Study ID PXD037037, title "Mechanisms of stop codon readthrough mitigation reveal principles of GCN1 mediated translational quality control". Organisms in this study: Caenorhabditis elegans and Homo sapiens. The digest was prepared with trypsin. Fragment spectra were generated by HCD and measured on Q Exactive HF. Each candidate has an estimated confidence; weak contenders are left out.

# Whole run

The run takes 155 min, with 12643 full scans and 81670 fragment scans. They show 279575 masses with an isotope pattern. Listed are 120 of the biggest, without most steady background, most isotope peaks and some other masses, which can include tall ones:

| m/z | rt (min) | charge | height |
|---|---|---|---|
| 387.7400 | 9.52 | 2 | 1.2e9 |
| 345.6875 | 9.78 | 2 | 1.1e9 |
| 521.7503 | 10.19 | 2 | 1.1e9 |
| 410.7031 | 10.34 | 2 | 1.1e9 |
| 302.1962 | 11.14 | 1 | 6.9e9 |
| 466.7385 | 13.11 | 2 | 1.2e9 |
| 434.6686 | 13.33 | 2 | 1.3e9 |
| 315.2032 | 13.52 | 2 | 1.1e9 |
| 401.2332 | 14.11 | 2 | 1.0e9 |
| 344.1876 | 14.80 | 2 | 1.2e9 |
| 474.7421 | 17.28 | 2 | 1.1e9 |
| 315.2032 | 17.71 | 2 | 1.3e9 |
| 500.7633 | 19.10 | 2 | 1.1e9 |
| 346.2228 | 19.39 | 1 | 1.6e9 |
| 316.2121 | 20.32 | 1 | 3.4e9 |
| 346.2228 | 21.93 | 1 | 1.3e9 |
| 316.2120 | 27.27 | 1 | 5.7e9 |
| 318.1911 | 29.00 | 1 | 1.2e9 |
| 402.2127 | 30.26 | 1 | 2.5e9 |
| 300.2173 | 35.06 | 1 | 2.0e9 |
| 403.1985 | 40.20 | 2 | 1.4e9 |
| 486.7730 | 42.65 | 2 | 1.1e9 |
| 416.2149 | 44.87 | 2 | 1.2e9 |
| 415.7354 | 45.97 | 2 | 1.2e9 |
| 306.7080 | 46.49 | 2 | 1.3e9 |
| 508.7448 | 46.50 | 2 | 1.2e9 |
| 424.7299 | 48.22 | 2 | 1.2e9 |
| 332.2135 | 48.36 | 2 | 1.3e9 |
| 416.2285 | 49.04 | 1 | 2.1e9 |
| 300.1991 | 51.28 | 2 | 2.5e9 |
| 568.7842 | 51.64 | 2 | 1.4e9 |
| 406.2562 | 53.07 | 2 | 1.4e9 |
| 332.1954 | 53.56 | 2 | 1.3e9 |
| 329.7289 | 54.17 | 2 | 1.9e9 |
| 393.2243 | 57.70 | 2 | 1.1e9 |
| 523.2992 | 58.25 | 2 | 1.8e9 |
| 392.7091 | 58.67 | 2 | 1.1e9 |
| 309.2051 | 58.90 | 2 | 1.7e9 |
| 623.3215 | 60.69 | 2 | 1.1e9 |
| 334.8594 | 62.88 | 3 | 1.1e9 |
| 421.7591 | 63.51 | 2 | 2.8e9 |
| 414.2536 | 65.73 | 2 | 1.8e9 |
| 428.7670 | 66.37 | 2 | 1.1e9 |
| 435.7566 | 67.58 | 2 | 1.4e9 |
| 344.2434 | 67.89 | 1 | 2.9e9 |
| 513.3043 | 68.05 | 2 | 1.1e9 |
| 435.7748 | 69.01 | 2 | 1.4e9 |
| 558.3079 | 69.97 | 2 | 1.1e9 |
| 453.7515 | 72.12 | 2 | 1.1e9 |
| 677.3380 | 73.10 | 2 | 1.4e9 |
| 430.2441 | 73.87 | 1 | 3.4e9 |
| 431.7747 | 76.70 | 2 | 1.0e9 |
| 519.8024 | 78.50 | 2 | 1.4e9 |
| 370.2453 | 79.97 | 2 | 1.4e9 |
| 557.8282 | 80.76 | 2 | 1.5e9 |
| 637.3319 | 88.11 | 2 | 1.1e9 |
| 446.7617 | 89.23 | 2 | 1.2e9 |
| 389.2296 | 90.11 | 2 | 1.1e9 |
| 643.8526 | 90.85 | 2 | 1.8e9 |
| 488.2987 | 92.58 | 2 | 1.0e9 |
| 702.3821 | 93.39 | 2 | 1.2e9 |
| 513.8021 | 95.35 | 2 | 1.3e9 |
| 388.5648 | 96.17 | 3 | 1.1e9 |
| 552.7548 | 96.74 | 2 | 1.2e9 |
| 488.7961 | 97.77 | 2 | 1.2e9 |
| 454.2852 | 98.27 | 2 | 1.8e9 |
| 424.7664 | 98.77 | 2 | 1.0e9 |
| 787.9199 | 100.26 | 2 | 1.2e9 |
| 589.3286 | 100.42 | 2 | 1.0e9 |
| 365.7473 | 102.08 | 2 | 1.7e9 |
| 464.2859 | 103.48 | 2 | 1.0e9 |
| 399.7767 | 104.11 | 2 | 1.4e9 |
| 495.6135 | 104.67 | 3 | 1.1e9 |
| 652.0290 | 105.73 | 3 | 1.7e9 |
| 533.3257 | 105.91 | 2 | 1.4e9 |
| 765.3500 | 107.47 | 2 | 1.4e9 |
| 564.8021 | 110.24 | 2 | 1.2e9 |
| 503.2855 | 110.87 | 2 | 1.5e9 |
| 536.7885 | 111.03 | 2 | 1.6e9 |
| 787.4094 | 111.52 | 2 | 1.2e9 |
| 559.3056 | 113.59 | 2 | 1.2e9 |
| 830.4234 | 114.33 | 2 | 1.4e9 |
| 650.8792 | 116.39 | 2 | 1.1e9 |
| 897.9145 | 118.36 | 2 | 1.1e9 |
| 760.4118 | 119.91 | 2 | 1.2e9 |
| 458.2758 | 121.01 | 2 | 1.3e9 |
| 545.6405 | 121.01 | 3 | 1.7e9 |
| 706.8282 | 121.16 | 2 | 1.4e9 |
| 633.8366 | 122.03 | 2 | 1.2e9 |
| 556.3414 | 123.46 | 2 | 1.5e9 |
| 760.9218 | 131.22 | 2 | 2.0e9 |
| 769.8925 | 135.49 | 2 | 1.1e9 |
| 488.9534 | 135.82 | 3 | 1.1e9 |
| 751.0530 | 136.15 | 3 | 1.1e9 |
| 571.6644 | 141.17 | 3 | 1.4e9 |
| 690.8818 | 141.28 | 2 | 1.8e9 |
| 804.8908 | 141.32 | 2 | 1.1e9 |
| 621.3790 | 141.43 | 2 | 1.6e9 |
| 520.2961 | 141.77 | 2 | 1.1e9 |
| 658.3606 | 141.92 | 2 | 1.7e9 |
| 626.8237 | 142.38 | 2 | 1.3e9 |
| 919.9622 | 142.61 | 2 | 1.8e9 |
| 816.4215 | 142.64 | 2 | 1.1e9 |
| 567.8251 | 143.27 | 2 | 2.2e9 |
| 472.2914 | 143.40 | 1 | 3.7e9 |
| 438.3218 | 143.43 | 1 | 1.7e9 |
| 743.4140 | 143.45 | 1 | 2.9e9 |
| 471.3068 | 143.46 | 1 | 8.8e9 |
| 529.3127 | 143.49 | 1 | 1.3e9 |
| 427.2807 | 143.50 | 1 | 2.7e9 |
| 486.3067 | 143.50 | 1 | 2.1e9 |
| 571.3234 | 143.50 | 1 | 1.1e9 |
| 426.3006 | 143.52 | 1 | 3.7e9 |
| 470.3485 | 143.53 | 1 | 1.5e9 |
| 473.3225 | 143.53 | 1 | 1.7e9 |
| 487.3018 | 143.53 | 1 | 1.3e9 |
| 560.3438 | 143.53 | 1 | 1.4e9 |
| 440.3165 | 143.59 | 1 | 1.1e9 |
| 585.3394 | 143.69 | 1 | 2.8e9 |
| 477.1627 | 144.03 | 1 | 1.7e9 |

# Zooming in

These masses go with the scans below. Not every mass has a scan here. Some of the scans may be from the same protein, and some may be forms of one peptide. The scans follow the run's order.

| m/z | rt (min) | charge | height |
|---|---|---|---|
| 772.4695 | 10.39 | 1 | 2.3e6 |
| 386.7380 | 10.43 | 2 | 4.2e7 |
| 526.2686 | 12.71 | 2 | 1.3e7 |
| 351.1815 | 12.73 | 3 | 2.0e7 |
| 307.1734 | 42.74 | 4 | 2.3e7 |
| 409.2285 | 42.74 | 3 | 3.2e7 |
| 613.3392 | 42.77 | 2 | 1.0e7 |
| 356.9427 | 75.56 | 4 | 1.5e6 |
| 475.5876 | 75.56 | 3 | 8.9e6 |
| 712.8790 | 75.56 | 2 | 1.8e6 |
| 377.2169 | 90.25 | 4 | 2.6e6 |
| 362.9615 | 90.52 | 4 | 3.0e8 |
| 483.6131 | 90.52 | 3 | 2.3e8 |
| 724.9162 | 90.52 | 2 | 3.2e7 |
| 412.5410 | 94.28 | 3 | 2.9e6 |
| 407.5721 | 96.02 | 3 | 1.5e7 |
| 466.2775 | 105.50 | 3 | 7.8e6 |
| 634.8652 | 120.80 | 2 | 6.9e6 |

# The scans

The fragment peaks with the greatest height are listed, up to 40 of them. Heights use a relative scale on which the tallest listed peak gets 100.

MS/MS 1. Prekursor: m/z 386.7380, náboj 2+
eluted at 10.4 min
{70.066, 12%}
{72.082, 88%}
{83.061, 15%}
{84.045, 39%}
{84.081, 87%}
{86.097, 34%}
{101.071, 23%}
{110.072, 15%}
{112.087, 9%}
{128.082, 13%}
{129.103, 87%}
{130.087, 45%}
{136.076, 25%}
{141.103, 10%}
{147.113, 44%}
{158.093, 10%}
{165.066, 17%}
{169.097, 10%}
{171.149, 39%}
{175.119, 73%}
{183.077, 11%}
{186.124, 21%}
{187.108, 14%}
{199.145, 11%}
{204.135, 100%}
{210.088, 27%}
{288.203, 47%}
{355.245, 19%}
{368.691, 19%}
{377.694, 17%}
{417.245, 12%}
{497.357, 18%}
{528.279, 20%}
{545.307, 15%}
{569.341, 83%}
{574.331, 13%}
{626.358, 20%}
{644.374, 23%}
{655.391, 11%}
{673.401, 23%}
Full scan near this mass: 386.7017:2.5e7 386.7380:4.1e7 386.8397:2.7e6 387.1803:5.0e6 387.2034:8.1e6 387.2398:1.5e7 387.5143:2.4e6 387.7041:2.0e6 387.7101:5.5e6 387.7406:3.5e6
Proposed sequence: VVRVDGK (0.99)
Source protein: Small ribosomal subunit protein eS4 (rps-4, Q9N3X2)
Annotated peaks: 147.113 y1 | 204.135 y2 | 574.331 y5 | 673.401 y6 | 199.145 b2 | 355.245 b3 | 569.341 b5 | 626.358 b6 | 129.103 y1-H2O | 130.087 y1-NH3 | 186.124 y2-H2O | 187.108 y2-NH3 | 655.391 y6-H2O | 171.149 a2 | 72.082 immonium V | 84.081 immonium K-NH3 | 112.087 immonium R-NH3

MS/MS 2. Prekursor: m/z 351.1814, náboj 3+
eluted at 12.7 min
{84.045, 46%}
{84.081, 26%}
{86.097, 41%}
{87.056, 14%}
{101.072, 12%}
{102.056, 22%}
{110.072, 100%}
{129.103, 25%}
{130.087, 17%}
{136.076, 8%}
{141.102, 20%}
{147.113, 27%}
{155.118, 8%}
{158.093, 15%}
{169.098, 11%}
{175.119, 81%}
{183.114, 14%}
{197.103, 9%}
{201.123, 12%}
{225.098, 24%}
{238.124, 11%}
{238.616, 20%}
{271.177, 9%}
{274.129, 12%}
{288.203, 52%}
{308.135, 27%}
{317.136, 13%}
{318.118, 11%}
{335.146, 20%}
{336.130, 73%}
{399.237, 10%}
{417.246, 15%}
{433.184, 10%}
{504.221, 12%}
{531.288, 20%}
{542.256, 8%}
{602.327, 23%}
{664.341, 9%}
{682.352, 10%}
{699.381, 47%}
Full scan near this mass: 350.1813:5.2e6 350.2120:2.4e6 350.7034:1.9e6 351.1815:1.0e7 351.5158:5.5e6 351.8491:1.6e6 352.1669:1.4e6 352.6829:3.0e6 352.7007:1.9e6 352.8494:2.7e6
Proposed sequence: QSHPANELR (0.99)
Source protein: Ras GTPase-activating protein-binding protein gtbp-1 (gtbp-1, Q21351)
Annotated peaks: 175.119 y1 | 288.203 y2 | 417.246 y3 | 531.288 y4 | 602.327 y5 | 699.381 y6 | 158.093 y1-NH3 | 271.177 y2-NH3 | 399.237 y3-H2O | 682.352 y6-NH3 | 335.146 b3-H2O | 336.130 b3-NH3 | 433.184 b4-NH3 | 504.221 b5-NH3 | 101.072 a1 | 141.102 internal PA-CO | 169.098 internal PA | 197.103 internal SH-CO | 225.098 internal SH | 84.045 immonium E-H2O | 86.097 immonium L/I | 87.056 immonium N | 102.056 immonium E | 110.072 immonium H

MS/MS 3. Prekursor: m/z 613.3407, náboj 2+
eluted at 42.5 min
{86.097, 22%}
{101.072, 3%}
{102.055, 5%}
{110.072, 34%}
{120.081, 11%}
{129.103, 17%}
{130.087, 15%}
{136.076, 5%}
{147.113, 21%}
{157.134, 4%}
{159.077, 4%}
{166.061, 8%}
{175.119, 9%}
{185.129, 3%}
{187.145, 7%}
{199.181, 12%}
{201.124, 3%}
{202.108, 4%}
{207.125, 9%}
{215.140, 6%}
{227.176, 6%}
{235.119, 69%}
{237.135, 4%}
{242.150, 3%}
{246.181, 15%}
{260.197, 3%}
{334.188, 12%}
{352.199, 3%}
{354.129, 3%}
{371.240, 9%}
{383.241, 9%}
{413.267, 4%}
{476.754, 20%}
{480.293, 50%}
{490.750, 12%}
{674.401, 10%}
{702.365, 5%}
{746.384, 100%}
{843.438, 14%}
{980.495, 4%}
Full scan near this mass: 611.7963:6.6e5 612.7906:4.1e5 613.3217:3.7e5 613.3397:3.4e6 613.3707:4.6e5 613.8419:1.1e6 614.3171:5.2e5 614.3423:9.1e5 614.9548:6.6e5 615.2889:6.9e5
Proposed sequence: TIRYPDPHVK (0.99)
Source protein: Small ribosomal subunit protein eS4 (rps-4, Q9N3X2)
Annotated peaks: 147.113 y1 | 246.181 y2 | 383.241 y3 | 480.293 y4 | 215.140 b2 | 371.240 b3 | 746.384 b6 | 843.438 b7 | 980.495 b8 | 490.750 b8++ | 129.103 y1-H2O | 130.087 y1-NH3 | 187.145 a2 | 207.125 internal PH-CO | 235.119 internal PH | 237.135 internal HV | 334.188 internal PHV | 86.097 immonium L/I | 110.072 immonium H | 136.076 immonium Y

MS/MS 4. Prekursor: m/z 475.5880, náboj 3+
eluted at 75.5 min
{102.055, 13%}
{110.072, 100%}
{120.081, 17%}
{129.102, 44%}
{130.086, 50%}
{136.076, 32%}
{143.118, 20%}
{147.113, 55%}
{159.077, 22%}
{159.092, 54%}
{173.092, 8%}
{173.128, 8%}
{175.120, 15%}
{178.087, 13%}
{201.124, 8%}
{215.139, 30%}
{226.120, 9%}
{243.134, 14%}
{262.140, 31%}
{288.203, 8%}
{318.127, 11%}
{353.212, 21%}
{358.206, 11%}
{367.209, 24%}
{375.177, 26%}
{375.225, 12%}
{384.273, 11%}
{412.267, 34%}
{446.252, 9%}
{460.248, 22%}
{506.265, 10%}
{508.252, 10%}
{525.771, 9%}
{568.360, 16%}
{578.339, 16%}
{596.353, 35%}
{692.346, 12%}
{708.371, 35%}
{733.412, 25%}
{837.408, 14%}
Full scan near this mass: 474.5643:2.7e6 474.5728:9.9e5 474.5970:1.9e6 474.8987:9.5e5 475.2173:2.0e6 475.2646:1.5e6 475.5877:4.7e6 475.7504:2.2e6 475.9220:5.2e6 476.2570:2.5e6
Proposed sequence: RLAAPSHWMLDK (0.99)
Source protein: Small ribosomal subunit protein eS4 (rps-4, Q9N3X2)
Annotated peaks: 147.113 y1 | 262.140 y2 | 375.225 y3 | 506.265 y4 | 692.346 y5 | 412.267 b4 | 596.353 b6 | 733.412 b7 | 367.209 b7++ | 460.248 b8++ | 525.771 b9++ | 129.102 y1-H2O | 130.086 y1-NH3 | 578.339 b6-H2O | 358.206 b7-H2O++ | 384.273 a4 | 568.360 a6 | 318.127 internal WM | 110.072 immonium H | 159.092 immonium W

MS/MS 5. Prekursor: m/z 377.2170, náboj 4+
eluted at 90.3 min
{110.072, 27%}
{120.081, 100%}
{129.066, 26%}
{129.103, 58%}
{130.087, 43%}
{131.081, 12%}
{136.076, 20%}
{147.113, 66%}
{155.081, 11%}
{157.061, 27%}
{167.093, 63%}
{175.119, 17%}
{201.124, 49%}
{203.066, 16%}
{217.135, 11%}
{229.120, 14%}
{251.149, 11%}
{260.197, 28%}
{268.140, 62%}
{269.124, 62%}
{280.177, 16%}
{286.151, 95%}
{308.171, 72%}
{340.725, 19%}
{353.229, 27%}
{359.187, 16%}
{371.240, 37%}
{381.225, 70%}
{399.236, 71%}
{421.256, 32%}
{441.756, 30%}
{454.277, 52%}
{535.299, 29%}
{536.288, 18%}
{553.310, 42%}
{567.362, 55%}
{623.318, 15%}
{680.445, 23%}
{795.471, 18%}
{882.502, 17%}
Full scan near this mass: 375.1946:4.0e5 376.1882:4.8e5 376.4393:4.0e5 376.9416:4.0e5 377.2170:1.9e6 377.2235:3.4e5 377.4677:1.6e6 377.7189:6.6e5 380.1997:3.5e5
Proposed sequence: ERLPGASDIIH[Carbamidomethyl]IK (0.90)
Source protein: Small ribosomal subunit protein eS4 (rps-4, Q9N3X2)
Annotated peaks: 147.113 y1 | 260.197 y2 | 454.277 y3 | 567.362 y4 | 680.445 y5 | 340.725 y5++ | 795.471 y6 | 882.502 y7 | 441.756 y7++ | 286.151 b2 | 399.236 b3 | 553.310 b5 | 129.103 y1-H2O | 130.087 y1-NH3 | 268.140 b2-H2O | 269.124 b2-NH3 | 381.225 b3-H2O | 535.299 b5-H2O | 536.288 b5-NH3 | 371.240 a3 | 129.066 internal GA | 155.081 internal PG | 201.124 internal DI-CO | 203.066 internal SD | 229.120 internal DI | 280.177 internal IH[Carbamidomethyl]-CO | 308.171 internal IH[Carbamidomethyl] | 421.256 internal IIH[Carbamidomethyl] | 110.072 immonium H

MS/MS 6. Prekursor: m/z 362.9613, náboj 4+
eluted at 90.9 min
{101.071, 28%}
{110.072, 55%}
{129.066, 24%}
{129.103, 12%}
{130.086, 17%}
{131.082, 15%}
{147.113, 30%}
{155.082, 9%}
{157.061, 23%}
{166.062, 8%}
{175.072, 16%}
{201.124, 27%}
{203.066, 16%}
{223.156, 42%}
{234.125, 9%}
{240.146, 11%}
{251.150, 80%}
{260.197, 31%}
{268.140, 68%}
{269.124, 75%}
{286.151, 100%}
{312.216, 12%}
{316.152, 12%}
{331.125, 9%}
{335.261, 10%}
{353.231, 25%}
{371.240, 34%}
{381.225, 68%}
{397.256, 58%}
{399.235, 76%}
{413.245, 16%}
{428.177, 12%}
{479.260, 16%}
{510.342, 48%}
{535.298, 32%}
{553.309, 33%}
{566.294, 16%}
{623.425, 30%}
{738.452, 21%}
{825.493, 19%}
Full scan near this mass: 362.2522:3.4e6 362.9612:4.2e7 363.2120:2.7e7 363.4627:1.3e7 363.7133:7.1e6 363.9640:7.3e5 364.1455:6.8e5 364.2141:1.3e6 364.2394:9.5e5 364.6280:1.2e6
Relative to scan 5, this peptide measures about 57.02 Da lighter. Recurring here: that scan's b2, b3, b5, y1 and y2. Moved by the same mass, divided by the ion's charge: scan 5's y3 to 397.256, y4 to 510.342, y5 to 623.425, y5++ to 312.216, y6 to 738.452.
Proposed sequence: ERLPGASDIIHIK (0.99)
Source protein: Small ribosomal subunit protein eS4 (rps-4, Q9N3X2)
Annotated peaks: 147.113 y1 | 260.197 y2 | 397.256 y3 | 510.342 y4 | 623.425 y5 | 312.216 y5++ | 738.452 y6 | 413.245 y7++ | 286.151 b2 | 399.235 b3 | 553.309 b5 | 129.103 y1-H2O | 130.086 y1-NH3 | 268.140 b2-H2O | 269.124 b2-NH3 | 381.225 b3-H2O | 479.260 b4-NH3 | 535.298 b5-H2O | 371.240 a3 | 101.071 internal GA-CO | 129.066 internal GA | 155.082 internal PG | 175.072 internal SD-CO | 203.066 internal SD | 223.156 internal IH-CO | 251.150 internal IH | 316.152 internal SDI | 331.125 internal GASD | 428.177 internal PGASD | 110.072 immonium H

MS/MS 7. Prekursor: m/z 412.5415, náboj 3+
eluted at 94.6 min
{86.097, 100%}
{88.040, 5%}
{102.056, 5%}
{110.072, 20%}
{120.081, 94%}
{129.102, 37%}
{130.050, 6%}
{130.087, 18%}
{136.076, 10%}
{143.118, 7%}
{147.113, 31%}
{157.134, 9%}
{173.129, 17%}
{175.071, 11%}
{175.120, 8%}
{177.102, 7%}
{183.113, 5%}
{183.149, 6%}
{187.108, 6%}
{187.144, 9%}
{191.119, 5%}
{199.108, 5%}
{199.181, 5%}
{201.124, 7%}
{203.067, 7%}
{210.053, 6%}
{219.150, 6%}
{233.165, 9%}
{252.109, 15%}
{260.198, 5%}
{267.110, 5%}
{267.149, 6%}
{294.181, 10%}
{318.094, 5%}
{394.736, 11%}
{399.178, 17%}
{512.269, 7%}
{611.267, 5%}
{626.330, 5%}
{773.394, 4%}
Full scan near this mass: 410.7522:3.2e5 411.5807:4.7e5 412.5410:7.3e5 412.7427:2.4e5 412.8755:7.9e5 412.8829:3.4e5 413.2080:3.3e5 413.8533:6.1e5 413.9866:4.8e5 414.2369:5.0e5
Proposed sequence: NHFLLSDDFK (0.99)
Source protein: Conserved Edge Expressed protein (cee-1, Q19824)
Annotated peaks: 147.113 y1 | 294.181 y2 | 611.267 y5 | 252.109 b2 | 399.178 b3 | 129.102 y1-H2O | 130.087 y1-NH3 | 173.129 internal LS-CO | 175.071 internal SD-CO | 183.113 internal LS-H2O | 201.124 internal LS | 203.067 internal SD | 318.094 internal SDD | 86.097 immonium L/I | 88.040 immonium D | 110.072 immonium H | 120.081 immonium F

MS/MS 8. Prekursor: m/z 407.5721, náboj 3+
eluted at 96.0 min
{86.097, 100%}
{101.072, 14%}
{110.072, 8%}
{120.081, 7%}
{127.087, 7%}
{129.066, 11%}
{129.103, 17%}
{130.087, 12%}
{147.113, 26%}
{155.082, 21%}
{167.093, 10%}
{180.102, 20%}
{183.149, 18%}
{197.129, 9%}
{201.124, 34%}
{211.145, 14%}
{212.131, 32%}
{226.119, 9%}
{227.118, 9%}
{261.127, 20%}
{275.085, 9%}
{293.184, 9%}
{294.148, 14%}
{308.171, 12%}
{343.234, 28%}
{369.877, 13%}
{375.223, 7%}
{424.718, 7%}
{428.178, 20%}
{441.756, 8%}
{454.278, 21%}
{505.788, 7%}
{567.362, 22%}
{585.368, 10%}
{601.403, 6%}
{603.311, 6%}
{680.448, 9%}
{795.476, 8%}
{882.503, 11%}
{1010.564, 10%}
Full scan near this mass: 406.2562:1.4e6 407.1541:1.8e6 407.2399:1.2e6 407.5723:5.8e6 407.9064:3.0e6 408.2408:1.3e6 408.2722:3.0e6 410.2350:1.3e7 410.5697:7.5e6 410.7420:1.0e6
Compared with scan 5, this peptide measures about 285.14 Da lighter. Recurring here: that scan's y1, y3, y4, y5, y6, y7 and y7++.
Proposed sequence: LPGASDIIH[Carbamidomethyl]IK (0.75)
Source protein: Small ribosomal subunit protein eS4 (rps-4, Q9N3X2), if the peptide is right
Annotated peaks: 147.113 y1 | 454.278 y3 | 567.362 y4 | 680.448 y5 | 795.476 y6 | 882.503 y7 | 441.756 y7++ | 1010.564 y9 | 505.788 y9++ | 369.877 y10+++ | 211.145 b2 | 129.103 y1-H2O | 130.087 y1-NH3 | 183.149 a2 | 101.072 internal GA-CO | 127.087 internal PG-CO | 129.066 internal GA | 155.082 internal PG | 226.119 internal PGA | 308.171 internal IH[Carbamidomethyl] | 428.178 internal PGASD | 86.097 immonium L/I | 110.072 immonium H

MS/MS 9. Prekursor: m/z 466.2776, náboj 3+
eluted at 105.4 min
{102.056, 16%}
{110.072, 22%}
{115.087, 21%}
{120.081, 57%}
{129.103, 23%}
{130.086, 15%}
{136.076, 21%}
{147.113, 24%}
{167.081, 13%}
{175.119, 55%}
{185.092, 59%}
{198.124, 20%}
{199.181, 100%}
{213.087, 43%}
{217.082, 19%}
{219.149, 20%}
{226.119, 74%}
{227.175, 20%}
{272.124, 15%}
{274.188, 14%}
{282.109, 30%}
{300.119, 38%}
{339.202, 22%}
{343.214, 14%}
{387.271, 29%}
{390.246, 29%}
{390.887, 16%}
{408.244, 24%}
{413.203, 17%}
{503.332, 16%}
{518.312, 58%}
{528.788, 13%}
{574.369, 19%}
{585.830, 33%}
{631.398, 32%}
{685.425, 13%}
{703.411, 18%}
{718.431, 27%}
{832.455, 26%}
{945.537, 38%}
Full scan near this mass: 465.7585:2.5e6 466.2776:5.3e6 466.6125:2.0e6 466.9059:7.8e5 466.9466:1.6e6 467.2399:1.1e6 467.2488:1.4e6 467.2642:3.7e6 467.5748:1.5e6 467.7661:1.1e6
Proposed sequence: LIPQLEEAISRK (0.99)
Source protein: cGMP-dependent protein kinase egl-4 (egl-4, O76360)
Annotated peaks: 147.113 y1 | 390.246 y3 | 503.332 y4 | 574.369 y5 | 703.411 y6 | 832.455 y7 | 945.537 y8 | 585.830 y10++ | 390.887 y10+++ | 227.175 b2 | 129.103 y1-H2O | 130.086 y1-NH3 | 528.788 y9-NH3++ | 199.181 a2 | 339.202 internal IPQ | 102.056 immonium E

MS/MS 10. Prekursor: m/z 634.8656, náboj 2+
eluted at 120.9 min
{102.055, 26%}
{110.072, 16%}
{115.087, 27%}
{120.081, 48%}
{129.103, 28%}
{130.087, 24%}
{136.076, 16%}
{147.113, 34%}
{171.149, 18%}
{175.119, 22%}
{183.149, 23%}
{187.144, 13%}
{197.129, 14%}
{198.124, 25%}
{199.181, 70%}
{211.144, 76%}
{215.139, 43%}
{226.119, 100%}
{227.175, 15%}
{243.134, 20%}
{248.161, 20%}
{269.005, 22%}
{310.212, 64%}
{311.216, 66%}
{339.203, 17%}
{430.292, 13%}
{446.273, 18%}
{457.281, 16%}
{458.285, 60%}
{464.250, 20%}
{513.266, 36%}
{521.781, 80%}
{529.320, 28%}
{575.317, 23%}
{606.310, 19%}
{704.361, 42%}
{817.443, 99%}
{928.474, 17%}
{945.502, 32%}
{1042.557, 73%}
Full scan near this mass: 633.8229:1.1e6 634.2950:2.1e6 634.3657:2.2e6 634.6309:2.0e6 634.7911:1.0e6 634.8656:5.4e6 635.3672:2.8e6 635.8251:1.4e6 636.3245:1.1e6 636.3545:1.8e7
Compared with scan 9, this peptide measures about 128.09 Da lighter. Recurring here: that scan's b2. Moved by the same mass, divided by the ion's charge: scan 9's y5 to 446.273 (y4 here), y6 to 575.317 (y5 here), y7 to 704.361 (y6 here), y8 to 817.443 (y7 here), y10++ to 521.781 (y9++ here).
Proposed sequence: LIPQLEEAISR (0.99)
Source protein: cGMP-dependent protein kinase egl-4 (egl-4, O76360)
Annotated peaks: 175.119 y1 | 446.273 y4 | 575.317 y5 | 704.361 y6 | 817.443 y7 | 945.502 y8 | 1042.557 y9 | 521.781 y9++ | 227.175 b2 | 928.474 y8-NH3 | 464.250 y8-H2O++ | 513.266 y9-NH3++ | 199.181 a2 | 339.203 internal IPQ | 102.055 immonium E

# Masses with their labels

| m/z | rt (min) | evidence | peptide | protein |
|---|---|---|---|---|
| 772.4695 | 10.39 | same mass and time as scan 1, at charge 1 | VVRVDGK | rps-4 |
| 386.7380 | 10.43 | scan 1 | VVRVDGK | rps-4 |
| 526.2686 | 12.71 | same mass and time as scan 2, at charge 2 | QSHPANELR | gtbp-1 |
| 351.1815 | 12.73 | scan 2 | QSHPANELR | gtbp-1 |
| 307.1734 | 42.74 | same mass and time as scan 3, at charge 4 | TIRYPDPHVK | rps-4 |
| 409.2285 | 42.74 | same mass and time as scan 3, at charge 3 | TIRYPDPHVK | rps-4 |
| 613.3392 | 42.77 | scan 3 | TIRYPDPHVK | rps-4 |
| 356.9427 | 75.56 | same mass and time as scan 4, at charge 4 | RLAAPSHWMLDK | rps-4 |
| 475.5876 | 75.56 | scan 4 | RLAAPSHWMLDK | rps-4 |
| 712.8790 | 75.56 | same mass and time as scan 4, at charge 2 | RLAAPSHWMLDK | rps-4 |
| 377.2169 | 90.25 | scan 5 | ERLPGASDIIH[Carbamidomethyl]IK | rps-4 |
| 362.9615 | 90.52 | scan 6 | ERLPGASDIIHIK | rps-4 |
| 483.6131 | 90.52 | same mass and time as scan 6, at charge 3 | ERLPGASDIIHIK | rps-4 |
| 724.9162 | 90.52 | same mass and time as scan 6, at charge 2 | ERLPGASDIIHIK | rps-4 |
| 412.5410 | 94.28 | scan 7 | NHFLLSDDFK | cee-1 |
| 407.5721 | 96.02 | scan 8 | LPGASDIIH[Carbamidomethyl]IK (uncertain) | rps-4, if the peptide is right |
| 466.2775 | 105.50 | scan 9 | LIPQLEEAISRK | egl-4 |
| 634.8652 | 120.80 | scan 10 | LIPQLEEAISR | egl-4 |

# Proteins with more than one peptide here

- Scans 1, 3, 4, 5 and 6: 4 peptides of Small ribosomal subunit protein eS4 (rps-4, Q9N3X2). These scans cover residues 10-21, 68-74, 145-154 and 198-210 of its 259 residues. Scan 8 may belong here too.
- Scans 9 and 10: 2 peptides of cGMP-dependent protein kinase egl-4 (egl-4, O76360). These scans cover residues 68-79 of its 780 residues.